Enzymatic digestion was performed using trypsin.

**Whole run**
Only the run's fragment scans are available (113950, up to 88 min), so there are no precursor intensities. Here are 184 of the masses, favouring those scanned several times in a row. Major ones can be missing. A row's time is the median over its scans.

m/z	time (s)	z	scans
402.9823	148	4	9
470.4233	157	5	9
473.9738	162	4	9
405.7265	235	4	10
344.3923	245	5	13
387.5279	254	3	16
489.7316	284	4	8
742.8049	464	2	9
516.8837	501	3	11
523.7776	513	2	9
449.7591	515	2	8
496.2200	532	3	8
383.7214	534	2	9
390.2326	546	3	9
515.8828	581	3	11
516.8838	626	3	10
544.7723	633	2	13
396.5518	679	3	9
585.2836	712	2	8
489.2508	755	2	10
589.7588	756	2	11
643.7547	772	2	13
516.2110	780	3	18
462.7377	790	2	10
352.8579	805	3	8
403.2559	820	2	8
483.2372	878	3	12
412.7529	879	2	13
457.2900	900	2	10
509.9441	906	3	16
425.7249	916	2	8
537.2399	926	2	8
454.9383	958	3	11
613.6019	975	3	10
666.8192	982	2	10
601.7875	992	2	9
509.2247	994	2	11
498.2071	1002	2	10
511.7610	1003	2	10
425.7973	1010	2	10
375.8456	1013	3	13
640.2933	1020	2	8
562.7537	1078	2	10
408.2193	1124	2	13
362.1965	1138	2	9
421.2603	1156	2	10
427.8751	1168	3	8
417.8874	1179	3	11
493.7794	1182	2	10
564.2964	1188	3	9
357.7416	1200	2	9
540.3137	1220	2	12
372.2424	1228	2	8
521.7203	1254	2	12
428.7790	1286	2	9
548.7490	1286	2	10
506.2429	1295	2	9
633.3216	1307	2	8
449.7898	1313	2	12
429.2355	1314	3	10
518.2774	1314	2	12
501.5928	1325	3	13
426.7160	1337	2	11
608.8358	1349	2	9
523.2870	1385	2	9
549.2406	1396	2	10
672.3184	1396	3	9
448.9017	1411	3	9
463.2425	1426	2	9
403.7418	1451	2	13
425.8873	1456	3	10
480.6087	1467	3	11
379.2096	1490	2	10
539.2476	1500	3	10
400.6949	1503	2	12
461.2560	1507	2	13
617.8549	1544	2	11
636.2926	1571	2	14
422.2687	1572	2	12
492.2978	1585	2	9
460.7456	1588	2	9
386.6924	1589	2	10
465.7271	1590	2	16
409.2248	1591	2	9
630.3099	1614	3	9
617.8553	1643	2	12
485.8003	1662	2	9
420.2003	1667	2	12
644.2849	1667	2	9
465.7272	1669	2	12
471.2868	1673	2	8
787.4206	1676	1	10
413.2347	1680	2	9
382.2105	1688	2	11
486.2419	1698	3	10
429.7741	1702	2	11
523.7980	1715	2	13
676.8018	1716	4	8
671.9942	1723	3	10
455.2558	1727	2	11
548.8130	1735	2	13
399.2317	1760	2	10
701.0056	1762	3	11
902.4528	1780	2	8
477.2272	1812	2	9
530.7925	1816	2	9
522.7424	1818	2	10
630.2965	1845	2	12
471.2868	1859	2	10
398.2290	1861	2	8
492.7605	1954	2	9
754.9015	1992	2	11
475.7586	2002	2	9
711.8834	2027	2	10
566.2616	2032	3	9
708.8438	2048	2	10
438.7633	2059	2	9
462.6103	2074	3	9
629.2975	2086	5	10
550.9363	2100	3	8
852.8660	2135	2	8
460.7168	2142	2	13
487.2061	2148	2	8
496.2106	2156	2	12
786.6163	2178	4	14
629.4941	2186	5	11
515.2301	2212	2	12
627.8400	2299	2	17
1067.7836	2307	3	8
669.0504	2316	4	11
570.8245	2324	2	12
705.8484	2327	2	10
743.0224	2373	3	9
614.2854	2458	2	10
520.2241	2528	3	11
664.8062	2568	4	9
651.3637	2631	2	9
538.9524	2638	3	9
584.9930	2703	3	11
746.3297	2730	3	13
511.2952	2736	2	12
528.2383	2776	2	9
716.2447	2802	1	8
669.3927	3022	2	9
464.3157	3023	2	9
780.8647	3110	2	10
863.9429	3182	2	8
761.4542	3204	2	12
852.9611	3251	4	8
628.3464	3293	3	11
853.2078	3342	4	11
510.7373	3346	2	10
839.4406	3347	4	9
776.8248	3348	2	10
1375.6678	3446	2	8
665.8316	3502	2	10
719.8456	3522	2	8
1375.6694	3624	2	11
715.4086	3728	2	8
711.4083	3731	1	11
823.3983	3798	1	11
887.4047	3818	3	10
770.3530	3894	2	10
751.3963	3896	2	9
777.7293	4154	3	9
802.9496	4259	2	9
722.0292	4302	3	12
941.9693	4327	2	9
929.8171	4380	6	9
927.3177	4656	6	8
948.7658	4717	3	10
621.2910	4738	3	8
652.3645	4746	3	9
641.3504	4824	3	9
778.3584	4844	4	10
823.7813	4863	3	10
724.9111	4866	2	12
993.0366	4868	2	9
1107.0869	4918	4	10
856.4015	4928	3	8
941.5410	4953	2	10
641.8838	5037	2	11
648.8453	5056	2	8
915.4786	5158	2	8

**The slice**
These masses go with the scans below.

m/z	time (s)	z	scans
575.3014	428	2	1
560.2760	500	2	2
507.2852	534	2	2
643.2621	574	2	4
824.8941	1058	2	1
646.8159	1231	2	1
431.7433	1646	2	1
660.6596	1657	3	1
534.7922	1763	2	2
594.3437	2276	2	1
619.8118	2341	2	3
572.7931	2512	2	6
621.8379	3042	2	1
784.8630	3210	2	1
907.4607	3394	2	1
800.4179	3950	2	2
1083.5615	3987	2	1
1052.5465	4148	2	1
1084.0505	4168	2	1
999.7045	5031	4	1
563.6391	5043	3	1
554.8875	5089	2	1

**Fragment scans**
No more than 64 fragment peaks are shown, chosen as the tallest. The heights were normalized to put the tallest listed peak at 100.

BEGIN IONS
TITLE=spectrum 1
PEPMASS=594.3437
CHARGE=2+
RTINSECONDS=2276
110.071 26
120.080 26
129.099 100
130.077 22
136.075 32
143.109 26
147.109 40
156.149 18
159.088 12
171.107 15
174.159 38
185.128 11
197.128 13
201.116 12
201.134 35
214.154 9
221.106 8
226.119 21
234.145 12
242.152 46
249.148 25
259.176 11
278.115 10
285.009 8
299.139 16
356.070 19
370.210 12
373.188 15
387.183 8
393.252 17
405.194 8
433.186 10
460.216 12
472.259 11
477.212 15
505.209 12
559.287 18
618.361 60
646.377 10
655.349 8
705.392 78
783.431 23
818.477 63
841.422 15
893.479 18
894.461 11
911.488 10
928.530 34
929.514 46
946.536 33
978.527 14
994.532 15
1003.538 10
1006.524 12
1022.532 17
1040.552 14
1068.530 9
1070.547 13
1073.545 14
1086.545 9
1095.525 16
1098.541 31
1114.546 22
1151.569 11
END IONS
Match: AGIQLSPQFVK (prob. 99%)
Peaks accounted for:
705.392 → y6
818.477 → y7
618.361 → y5
242.152 → b3
929.514 → y8-NH3
928.530 → y8-H2O
946.536 → y8
120.080 → Imm-F
393.252 → y3
373.188 → int(PQF)
460.216 → int(SPQF)
370.210 → b4
472.259 → int(PQFV)
214.154 → a3

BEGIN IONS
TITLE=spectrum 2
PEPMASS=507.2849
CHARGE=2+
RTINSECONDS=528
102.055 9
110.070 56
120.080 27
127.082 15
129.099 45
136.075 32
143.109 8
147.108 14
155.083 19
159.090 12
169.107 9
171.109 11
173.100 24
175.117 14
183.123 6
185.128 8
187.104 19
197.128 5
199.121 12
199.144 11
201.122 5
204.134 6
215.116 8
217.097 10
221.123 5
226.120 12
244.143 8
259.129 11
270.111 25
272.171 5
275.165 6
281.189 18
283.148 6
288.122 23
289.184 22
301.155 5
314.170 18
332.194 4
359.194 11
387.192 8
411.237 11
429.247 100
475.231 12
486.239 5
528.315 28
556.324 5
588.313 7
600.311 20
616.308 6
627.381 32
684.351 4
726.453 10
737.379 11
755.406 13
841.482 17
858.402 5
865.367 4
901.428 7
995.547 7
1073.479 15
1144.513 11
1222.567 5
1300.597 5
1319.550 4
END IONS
Match: ATDVVVPGAGK (prob. 99%)
Peaks accounted for:
429.247 → y5
627.381 → y7
528.315 → y6
270.111 → b3-H2O
288.122 → b3
187.104 → y2-NH3
155.083 → b2-H2O
314.170 → int(DVV)
841.482 → y9
226.120 → int(PGA)
359.194 → a4
726.453 → y8
387.192 → b4
204.134 → y2
332.194 → y4

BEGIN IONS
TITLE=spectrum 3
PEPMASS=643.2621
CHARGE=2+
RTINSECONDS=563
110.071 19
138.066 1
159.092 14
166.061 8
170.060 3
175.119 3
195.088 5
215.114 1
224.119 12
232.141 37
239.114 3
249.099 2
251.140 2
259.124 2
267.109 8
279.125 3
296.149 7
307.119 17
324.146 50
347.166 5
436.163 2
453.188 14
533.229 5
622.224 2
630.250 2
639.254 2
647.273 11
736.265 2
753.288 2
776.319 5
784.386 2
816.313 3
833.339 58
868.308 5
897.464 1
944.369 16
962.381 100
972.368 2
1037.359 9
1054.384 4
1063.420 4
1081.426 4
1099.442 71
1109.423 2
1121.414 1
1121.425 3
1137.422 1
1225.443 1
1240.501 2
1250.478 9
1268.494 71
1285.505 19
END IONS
Match: WHEGENGEDGR (prob. 99%)
Peaks accounted for:
962.381 → y9
1099.442 → y10
833.339 → y8
324.146 → b2
232.141 → y2
110.071 → Imm-H
944.369 → y9-H2O
453.188 → b3
159.092 → Imm-W
647.273 → y6
1037.359 → b9-NH3
267.109 → int(HE)
296.149 → a2
533.229 → y5
347.166 → y3
776.319 → y7
1081.426 → y10-H2O
1054.384 → b9
239.114 → int(HE-CO)
175.119 → y1
816.313 → y8-NH3
639.254 → b5
249.099 → int(HE-H2O)
630.250 → y6-NH3
753.288 → b6
736.265 → b6-NH3
215.114 → y2-NH3

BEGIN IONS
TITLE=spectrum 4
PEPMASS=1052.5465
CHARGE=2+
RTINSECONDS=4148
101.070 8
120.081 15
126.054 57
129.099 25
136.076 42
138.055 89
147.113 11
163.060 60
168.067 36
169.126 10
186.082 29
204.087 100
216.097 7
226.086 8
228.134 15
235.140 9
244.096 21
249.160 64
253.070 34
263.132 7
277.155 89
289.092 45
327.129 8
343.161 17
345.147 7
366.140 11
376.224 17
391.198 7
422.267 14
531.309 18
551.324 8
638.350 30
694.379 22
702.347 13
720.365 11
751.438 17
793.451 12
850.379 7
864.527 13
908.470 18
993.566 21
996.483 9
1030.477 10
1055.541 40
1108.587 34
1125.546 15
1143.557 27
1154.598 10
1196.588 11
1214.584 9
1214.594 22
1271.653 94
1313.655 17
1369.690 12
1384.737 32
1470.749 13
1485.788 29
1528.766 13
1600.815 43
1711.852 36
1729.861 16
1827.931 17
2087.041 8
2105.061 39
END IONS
Match: IYVQDTIYDELLSEFKK (prob. 99%)
Peaks accounted for:
1271.653 → y10
277.155 → b2
249.160 → a2
1600.815 → y13
136.076 → Imm-Y
1711.852 → y14-NH3
1108.587 → y9
1384.737 → y11
638.350 → y5
1485.788 → y12
993.566 → y8
751.438 → y6
1827.931 → y15
343.161 → int(VQD)
376.224 → b3
120.081 → Imm-F
702.347 → b6-H2O
864.527 → y7
147.113 → y1
720.365 → b6
101.070 → Imm-Q
551.324 → y4
391.198 → int(YVQ)

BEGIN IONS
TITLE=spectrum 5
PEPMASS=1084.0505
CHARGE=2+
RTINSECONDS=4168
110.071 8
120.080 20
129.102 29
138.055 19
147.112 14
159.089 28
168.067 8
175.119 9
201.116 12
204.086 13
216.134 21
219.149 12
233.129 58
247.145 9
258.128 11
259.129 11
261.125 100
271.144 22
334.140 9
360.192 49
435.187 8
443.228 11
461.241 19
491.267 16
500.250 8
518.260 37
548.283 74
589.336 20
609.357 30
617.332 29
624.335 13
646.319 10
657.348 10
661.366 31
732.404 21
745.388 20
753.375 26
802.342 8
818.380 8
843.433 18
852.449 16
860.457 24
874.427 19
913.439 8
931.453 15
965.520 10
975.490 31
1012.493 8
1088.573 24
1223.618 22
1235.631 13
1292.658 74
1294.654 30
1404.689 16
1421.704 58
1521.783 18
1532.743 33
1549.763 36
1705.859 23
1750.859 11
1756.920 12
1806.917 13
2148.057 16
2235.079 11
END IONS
Match: VFGLN(deam)NVQAEELVEFSSGVK (prob. 50%); VFGLNN(deam)VQAEELVEFSSGVK (prob. 50%)
The site of the modification is ambiguous.
Fragments explained for the leading candidate:
1294.654 → y12
129.102 → y1-H2O
753.375 → y7
1223.618 → y11
745.388 → b7
120.080 → Imm-F
1521.783 → y14
852.449 → y8
1404.689 → y13-H2O
147.112 → y1
624.335 → y6
219.149 → a2
1750.859 → y16
646.319 → b6
247.145 → b2

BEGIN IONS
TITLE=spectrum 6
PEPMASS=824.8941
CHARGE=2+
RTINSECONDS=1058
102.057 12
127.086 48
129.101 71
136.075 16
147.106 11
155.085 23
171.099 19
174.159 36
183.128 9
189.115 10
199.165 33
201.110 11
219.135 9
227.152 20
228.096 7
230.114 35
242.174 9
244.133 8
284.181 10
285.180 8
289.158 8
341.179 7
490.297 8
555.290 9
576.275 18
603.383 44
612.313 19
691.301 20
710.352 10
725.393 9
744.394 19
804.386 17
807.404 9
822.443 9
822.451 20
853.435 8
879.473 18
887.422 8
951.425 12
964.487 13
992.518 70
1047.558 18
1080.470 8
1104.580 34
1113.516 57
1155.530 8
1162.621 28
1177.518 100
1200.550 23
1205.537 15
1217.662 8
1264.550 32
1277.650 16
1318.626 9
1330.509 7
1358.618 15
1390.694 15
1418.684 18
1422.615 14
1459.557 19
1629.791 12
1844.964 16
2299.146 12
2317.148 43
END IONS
Match: ILGTSPEM(ox)IDSAENR (prob. 99%)
Peaks accounted for:
1177.518 → y10
1113.516 → y10-CH4SO
1264.550 → y11
1200.550 → y11-CH4SO
691.301 → y6
576.275 → y5
804.386 → y7
1358.618 → y13-CH4SO
1422.615 → y13
951.425 → y8
102.057 → Imm-E
887.422 → y8-CH4SO
1080.470 → y9

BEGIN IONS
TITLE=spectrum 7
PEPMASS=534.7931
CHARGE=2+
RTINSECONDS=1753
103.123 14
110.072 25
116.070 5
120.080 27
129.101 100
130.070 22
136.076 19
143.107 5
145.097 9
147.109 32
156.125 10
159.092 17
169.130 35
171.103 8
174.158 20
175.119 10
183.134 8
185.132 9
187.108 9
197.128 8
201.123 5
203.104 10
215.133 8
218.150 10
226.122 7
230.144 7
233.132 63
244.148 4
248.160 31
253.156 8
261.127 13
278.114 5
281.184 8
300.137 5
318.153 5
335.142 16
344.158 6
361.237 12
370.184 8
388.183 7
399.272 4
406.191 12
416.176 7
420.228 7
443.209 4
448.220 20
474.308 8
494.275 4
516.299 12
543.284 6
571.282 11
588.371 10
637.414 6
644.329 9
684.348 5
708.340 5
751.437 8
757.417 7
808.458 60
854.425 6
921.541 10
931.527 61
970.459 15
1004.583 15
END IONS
Match: M(ox)LGYNLITK (prob. 99%)
Peaks accounted for:
129.101 → y1-H2O
233.132 → a2
808.458 → y7
248.160 → y2
448.220 → int(LGYN)
136.076 → Imm-Y
261.127 → b2
921.541 → y8
588.371 → y5
751.437 → y6
197.128 → b2-CH4SO
708.340 → b6
318.153 → b3
300.137 → b3-H2O

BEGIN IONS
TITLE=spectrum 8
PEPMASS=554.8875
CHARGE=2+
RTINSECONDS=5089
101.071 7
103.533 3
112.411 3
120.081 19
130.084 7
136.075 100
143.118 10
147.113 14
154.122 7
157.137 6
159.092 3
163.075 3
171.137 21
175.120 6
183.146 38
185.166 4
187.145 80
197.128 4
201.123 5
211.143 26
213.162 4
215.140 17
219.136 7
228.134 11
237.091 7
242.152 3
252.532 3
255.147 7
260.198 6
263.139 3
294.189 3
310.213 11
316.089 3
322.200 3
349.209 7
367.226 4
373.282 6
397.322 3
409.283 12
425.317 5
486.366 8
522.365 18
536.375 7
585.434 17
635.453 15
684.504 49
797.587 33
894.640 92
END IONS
Match: TLPLVVLLLK (prob. 99%)
Peaks accounted for:
894.640 → y8
187.145 → a2
684.504 → y6
797.587 → y7
211.143 → int(LP)
522.365 → int(PLVVL)
215.140 → b2
585.434 → y5
635.453 → int(PLVVLL)
147.113 → y1
409.283 → int(PLVV)
310.213 → int(PLV)
486.366 → y4
260.198 → y2
373.282 → y3
213.162 → int(LV)
197.128 → b2-H2O
185.166 → int(LV-CO)

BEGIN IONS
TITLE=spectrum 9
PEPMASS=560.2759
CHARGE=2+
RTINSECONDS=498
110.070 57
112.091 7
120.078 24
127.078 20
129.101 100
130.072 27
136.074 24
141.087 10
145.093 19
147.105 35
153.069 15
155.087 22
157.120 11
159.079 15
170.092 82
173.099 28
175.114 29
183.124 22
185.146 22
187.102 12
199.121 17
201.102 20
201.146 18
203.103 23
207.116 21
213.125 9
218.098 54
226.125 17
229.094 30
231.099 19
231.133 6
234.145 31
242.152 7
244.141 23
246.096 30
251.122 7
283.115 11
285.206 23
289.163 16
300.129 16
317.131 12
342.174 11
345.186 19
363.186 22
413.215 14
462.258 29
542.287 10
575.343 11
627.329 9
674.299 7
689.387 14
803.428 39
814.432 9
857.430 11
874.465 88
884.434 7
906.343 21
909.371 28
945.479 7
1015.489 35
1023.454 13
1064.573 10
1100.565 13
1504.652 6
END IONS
Match: NMANNIVESK (prob. 99%)
Peaks accounted for:
129.101 → y1-H2O
874.465 → y8
218.098 → a2
803.428 → y7
234.145 → y2
462.258 → y4
363.186 → y3
300.129 → int(ANN)
689.387 → y6
413.215 → int(ANNI)
317.131 → b3
575.343 → y5
857.430 → y8-NH3

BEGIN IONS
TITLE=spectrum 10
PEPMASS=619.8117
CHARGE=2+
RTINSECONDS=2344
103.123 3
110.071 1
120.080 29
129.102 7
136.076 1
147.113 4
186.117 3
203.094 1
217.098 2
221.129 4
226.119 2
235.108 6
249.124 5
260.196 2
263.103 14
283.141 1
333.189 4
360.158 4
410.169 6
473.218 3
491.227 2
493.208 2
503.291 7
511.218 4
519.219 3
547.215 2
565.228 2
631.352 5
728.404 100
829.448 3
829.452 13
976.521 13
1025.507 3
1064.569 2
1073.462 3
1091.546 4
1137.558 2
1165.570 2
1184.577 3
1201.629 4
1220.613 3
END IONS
Match: FDFTPQGIASR (prob. 99%)
Peaks accounted for:
728.404 → y7
120.080 → Imm-F
263.103 → b2
829.452 → y8
976.521 → y9
503.291 → y5
235.108 → a2
410.169 → b3
631.352 → y6
249.124 → int(FT)
1091.546 → y10
221.129 → int(FT-CO)
333.189 → y3
511.218 → b4
493.208 → b4-H2O
226.119 → int(PQ)
283.141 → int(PQG)

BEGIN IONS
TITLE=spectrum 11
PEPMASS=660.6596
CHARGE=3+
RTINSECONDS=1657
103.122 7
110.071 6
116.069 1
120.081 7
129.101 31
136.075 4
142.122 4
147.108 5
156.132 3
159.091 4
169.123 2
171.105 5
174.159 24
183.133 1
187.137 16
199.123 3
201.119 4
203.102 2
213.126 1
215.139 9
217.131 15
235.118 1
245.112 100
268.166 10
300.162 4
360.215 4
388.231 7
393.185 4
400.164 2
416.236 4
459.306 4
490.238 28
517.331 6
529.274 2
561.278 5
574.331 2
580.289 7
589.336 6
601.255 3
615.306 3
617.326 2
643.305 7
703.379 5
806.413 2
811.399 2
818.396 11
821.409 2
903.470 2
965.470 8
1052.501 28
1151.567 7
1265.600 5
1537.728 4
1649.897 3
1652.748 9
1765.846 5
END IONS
Match: ITIDGNTNVSFDEDVGKR (prob. 99%)
Peaks accounted for:
1052.501 → y9
818.396 → y7
1652.748 → y15
215.139 → b2
965.470 → y8
120.081 → Imm-F
1151.567 → y10
703.379 → y6
1765.846 → y16
1265.600 → y11
1537.728 → y14
459.306 → y4
574.331 → y5
811.399 → b8-H2O

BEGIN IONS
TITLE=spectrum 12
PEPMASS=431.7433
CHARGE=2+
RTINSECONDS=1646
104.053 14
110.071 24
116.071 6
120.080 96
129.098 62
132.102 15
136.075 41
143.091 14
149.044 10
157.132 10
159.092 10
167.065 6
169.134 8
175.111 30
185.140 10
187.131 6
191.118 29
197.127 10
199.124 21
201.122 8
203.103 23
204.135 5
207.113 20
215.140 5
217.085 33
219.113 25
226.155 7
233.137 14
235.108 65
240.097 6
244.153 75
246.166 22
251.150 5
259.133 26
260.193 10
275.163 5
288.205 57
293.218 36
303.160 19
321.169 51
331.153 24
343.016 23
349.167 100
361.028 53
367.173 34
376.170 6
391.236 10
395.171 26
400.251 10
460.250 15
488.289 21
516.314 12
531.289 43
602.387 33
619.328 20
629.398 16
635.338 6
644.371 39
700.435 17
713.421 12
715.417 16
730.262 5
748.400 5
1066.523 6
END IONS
Match: FAIAGDLR (prob. 99%)
Peaks accounted for:
120.080 → Imm-F
288.205 → y2
531.289 → y5
644.371 → y6
191.118 → a2
219.113 → b2
715.417 → y7
460.250 → b5

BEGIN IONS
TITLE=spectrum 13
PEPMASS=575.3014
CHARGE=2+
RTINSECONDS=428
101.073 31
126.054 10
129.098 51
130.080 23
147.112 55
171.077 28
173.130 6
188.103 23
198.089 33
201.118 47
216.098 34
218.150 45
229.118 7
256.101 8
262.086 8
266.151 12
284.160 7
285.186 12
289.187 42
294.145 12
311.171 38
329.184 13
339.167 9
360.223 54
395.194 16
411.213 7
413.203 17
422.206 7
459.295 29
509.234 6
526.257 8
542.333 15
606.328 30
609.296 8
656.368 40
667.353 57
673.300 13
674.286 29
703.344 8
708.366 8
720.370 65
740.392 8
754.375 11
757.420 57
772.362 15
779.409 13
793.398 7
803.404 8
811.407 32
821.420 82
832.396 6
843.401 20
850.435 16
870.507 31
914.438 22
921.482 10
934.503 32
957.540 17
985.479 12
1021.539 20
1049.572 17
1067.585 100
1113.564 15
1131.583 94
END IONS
Match: QSLTNM(ox)VAAAK (prob. 99%)
Peaks accounted for:
821.420 → y8
720.370 → y7
757.420 → y8-CH4SO
147.112 → y1
360.223 → y4
218.150 → y2
289.187 → y3
311.171 → b3-H2O
216.098 → b2
198.089 → b2-H2O
934.503 → y9
870.507 → y9-CH4SO
101.073 → a1
606.328 → y6
459.295 → y5
674.286 → b6-NH3
188.103 → a2
914.438 → b9-H2O
843.401 → b8-H2O
1021.539 → y10
413.203 → b4-NH3
957.540 → y10-CH4SO
542.333 → y6-CH4SO
772.362 → b7-H2O
673.300 → b6-H2O
329.184 → b3
985.479 → b10-H2O
526.257 → b5-H2O
703.344 → y7-NH3
262.086 → int(NM(ox))
803.404 → y8-H2O
411.213 → y8++

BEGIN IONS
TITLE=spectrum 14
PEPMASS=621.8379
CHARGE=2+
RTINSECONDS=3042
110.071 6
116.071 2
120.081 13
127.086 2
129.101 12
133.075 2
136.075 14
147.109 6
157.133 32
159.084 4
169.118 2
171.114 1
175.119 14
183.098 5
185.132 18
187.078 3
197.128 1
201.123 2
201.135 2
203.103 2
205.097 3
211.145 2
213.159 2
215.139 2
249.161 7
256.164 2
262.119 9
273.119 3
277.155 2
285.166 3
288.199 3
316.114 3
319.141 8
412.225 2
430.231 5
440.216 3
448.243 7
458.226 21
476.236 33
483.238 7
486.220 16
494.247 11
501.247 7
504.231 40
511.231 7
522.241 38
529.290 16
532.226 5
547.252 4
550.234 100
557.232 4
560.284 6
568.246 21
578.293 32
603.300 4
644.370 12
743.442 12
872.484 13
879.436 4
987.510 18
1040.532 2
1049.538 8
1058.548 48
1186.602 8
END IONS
Match: AIADEVDQILR (prob. 99%)
Peaks accounted for:
1058.548 → y9
157.133 → a2
987.510 → y8
175.119 → y1
872.484 → y7
644.370 → y5
743.442 → y6
288.199 → y2
316.114 → int(ADE)
1040.532 → y9-H2O
256.164 → b3

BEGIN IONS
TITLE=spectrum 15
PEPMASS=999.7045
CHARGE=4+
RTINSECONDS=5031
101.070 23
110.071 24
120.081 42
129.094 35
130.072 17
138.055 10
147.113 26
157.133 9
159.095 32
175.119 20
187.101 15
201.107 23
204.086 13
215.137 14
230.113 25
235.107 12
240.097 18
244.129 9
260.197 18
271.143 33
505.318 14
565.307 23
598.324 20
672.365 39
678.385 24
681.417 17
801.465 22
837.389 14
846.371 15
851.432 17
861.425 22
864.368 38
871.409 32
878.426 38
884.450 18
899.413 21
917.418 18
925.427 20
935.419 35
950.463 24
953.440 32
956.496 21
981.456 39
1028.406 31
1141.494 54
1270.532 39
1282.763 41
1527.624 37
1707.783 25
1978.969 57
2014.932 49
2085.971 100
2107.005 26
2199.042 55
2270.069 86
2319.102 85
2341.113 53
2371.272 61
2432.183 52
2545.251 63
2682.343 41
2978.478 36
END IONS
Match: (pyro)-QGWGDDEKELEQEQAAIADAAAELAEDAEEQPADNKK (prob. 90%)
Peaks accounted for:
2085.971 → y20
2270.069 → y22
2199.042 → y21
1141.494 → b10
2341.113 → y23
2014.932 → y19
672.365 → y6
1270.532 → b11
1527.624 → b13
271.143 → int(QAA)
1028.406 → b9
147.113 → y1
950.463 → y18++
101.070 → Imm-Q
244.129 → y4-NH3++

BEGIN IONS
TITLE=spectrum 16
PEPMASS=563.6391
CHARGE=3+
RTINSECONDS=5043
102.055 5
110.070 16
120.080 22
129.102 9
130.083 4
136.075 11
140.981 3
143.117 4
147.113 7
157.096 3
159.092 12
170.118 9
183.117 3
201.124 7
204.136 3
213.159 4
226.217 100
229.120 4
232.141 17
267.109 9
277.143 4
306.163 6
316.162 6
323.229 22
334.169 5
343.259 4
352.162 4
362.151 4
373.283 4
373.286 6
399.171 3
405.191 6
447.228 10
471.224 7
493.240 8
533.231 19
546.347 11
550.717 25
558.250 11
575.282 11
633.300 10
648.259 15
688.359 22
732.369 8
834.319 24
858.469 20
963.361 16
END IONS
Match: LDWFAVVGIIQENGK (prob. 99%)
Peaks accounted for:
688.359 → y6
120.080 → Imm-F
858.469 → y8
159.092 → Imm-W
575.282 → y5
558.250 → y5-NH3
447.228 → y4
633.300 → b5
129.102 → y1-H2O
732.369 → b6
201.124 → a2
147.113 → y1
405.191 → int(WFA)
102.055 → Imm-E
229.120 → b2
204.136 → y2

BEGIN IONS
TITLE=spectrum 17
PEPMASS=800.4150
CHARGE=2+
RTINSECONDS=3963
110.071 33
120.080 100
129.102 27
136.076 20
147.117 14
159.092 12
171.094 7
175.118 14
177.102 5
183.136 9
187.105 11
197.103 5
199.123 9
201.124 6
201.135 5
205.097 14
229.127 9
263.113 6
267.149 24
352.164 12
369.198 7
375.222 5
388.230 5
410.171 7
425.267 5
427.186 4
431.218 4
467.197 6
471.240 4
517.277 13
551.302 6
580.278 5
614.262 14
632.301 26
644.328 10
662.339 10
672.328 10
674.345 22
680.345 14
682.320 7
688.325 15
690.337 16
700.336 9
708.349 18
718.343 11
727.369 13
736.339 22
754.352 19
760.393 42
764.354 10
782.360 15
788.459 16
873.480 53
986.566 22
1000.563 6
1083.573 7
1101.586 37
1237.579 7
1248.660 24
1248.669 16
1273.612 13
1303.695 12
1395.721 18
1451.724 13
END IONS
Match: FGFFDILKDENVR (prob. 99%)
Peaks accounted for:
120.080 → Imm-F
873.480 → y7
760.393 → y6
1101.586 → y9
632.301 → y5
1248.660 → y10
986.566 → y8
1395.721 → y11
205.097 → b2
614.262 → b5
175.118 → y1
517.277 → y4
352.164 → b3
410.171 → int(FFD)
1083.573 → y9-H2O
551.302 → y9++
388.230 → y3
177.102 → a2

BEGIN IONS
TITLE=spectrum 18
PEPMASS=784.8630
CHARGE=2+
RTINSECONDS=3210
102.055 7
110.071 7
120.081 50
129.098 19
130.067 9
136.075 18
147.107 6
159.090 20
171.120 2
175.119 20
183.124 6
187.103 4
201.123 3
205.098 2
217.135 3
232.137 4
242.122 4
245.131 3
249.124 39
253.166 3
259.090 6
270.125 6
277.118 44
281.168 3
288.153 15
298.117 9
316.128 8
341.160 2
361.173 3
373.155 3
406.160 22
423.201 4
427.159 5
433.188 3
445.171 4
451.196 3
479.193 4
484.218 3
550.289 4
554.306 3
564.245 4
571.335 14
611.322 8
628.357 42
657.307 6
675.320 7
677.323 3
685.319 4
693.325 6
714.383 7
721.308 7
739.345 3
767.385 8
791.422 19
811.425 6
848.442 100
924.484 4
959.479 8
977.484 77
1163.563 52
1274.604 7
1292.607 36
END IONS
Match: FEEWEGYGPWIR (prob. 99%)
Peaks accounted for:
848.442 → y7
977.484 → y8
1163.563 → y9
120.081 → Imm-F
277.118 → b2
628.357 → y5
249.124 → a2
1292.607 → y10
406.160 → b3
159.090 → Imm-W
175.119 → y1
791.422 → y6
136.075 → Imm-Y
571.335 → y4
298.117 → int(EW-H2O)
959.479 → y8-H2O
316.128 → int(EW)
102.055 → Imm-E
1274.604 → y10-H2O
259.090 → int(EE)
427.159 → int(EEW-H2O)
445.171 → int(EEW)
554.306 → y4-NH3
341.160 → int(GPW)

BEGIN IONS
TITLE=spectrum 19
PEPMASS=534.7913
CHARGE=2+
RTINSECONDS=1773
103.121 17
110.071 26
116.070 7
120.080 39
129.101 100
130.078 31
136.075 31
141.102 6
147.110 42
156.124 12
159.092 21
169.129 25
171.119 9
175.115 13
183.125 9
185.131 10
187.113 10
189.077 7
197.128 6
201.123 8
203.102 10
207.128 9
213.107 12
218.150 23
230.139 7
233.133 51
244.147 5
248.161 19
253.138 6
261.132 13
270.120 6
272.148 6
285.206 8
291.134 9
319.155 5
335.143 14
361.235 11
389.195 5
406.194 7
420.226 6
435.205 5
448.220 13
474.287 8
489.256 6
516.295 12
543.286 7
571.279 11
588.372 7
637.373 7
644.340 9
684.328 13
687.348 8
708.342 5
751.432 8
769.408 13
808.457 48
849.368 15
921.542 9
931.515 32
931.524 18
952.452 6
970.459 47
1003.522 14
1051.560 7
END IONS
The same precursor as scan 7 and at about the same time. The peaks in common include that scan's b2, b6, y2, y5, y6, y7 and y8.
Match: M(ox)LGYNLITK (prob. 99%)
Peaks accounted for:
233.133 → a2
808.457 → y7
147.110 → y1
136.075 → Imm-Y
248.161 → y2
448.220 → int(LGYN)
261.132 → b2
921.542 → y8
644.340 → b6-CH4SO
751.432 → y6
588.372 → y5
197.128 → b2-CH4SO
708.342 → b6

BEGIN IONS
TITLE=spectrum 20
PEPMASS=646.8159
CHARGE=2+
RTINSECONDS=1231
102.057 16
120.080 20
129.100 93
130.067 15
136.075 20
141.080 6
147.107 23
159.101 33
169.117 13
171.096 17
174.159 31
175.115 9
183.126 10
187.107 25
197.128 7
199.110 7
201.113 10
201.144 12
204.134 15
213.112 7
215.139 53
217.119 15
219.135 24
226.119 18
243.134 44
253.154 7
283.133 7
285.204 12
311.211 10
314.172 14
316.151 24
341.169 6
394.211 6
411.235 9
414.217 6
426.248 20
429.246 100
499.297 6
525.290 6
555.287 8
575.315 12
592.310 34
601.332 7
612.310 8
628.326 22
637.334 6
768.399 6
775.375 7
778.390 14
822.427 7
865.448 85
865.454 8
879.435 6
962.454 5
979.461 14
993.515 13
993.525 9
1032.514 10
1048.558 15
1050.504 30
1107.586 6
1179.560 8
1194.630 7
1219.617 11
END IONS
Match: LEANSWYPQGK (prob. 99%)
Peaks accounted for:
429.246 → y4
215.139 → a2
243.134 → b2
592.310 → y5
1050.504 → y9
187.107 → y2-NH3
136.075 → Imm-Y
102.057 → Imm-E
204.134 → y2
979.461 → y8
314.172 → b3
778.390 → y6
411.235 → y4-H2O
Probably mixed in: SVEIPNEVPPGR (2+), giving b3 316.151, y4 426.248, y7 768.399, y8 865.454, y10 1107.586

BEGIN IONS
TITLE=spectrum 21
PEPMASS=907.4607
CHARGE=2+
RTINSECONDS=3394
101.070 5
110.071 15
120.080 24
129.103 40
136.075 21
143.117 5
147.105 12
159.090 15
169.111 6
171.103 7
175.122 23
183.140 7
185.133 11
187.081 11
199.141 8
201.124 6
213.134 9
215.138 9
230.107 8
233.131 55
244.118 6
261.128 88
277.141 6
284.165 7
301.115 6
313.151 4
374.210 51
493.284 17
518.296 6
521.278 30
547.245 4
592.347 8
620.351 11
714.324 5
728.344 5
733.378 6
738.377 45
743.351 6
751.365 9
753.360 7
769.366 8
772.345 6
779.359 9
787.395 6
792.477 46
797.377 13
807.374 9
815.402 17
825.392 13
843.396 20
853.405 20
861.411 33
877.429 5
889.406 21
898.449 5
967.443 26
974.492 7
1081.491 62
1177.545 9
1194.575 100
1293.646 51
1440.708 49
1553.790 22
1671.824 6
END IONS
Match: PYLFVLNNDGYTIER (prob. 99%)
Peaks accounted for:
1194.575 → y10
261.128 → b2
1081.491 → y9
233.131 → a2
1293.646 → y11
374.210 → b3
1440.708 → y12
738.377 → y6
521.278 → b4
967.443 → y8
120.080 → Imm-F
175.122 → y1
1553.790 → y13
136.075 → Imm-Y
853.405 → y7
493.284 → a4
620.351 → b5
215.138 → int(TI)
1177.545 → y10-NH3
592.347 → a5
518.296 → y4
898.449 → p-H2O++

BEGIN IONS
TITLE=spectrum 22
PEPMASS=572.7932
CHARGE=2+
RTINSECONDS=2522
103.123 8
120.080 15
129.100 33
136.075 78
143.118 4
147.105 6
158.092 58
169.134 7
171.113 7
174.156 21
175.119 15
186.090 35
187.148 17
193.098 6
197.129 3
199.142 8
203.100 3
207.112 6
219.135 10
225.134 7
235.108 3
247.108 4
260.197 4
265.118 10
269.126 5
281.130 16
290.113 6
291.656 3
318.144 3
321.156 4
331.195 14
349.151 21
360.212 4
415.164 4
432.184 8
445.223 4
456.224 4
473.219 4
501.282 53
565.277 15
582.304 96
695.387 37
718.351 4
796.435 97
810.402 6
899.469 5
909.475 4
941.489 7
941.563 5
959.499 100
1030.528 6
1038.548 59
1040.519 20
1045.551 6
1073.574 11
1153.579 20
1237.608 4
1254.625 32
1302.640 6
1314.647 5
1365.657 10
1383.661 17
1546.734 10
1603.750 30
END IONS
Match: NAYTLPFYR (prob. 99%)
Peaks accounted for:
959.499 → y7
796.435 → y6
582.304 → y4
136.075 → Imm-Y
158.092 → a2
695.387 → y5
186.090 → b2
349.151 → b3
120.080 → Imm-F
565.277 → y4-NH3
175.119 → y1
265.118 → int(YT)
432.184 → b4-H2O
941.489 → y7-H2O
1030.528 → y8
207.112 → int(AY-CO)
247.108 → int(YT-H2O)
321.156 → a3
235.108 → int(AY)
291.656 → y4++

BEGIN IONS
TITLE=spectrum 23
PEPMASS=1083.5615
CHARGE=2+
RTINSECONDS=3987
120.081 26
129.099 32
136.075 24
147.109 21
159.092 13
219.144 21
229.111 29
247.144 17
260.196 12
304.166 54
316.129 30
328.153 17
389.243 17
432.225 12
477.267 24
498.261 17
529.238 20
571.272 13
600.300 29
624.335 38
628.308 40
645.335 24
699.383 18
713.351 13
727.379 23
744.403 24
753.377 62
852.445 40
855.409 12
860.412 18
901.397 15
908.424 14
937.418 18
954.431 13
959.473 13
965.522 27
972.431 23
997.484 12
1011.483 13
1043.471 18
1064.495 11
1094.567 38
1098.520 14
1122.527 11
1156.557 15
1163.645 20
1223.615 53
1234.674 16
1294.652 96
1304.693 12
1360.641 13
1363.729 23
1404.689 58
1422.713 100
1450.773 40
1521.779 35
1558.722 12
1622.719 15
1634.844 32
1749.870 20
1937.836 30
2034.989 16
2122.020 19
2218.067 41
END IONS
Match: VFGLNNVQAEELVEFSSGVK (prob. 99%)
Peaks accounted for:
1422.713 → y13
1294.652 → y12
753.377 → y7
1404.689 → y13-H2O
304.166 → b3
1223.615 → y11
628.308 → b6-NH3
852.445 → y8
1094.567 → y10
624.335 → y6
1521.779 → y14
965.522 → y9
120.081 → Imm-F
744.403 → b7
477.267 → y5
645.335 → b6
727.379 → b7-NH3
1749.870 → y16
247.144 → b2
432.225 → int(FGLN)

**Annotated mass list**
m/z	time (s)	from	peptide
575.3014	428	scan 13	QSLTNM(ox)VAAAK
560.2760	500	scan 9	NMANNIVESK
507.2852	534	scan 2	ATDVVVPGAGK
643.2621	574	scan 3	WHEGENGEDGR
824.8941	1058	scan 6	ILGTSPEM(ox)IDSAENR
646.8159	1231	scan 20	LEANSWYPQGK
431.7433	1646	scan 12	FAIAGDLR
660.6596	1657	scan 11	ITIDGNTNVSFDEDVGKR
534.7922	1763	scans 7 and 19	M(ox)LGYNLITK
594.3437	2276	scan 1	AGIQLSPQFVK
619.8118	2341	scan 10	FDFTPQGIASR
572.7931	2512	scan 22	NAYTLPFYR
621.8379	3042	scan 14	AIADEVDQILR
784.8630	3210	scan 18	FEEWEGYGPWIR
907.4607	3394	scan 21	PYLFVLNNDGYTIER
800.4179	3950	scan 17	FGFFDILKDENVR
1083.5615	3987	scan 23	VFGLNNVQAEELVEFSSGVK
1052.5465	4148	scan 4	IYVQDTIYDELLSEFKK
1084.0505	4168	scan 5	VFGLN(deam)NVQAEELVEFSSGVK (site uncertain)
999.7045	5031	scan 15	(pyro)-QGWGDDEKELEQEQAAIADAAAELAEDAEEQPADNKK
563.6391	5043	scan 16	LDWFAVVGIIQENGK
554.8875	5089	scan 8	TLPLVVLLLK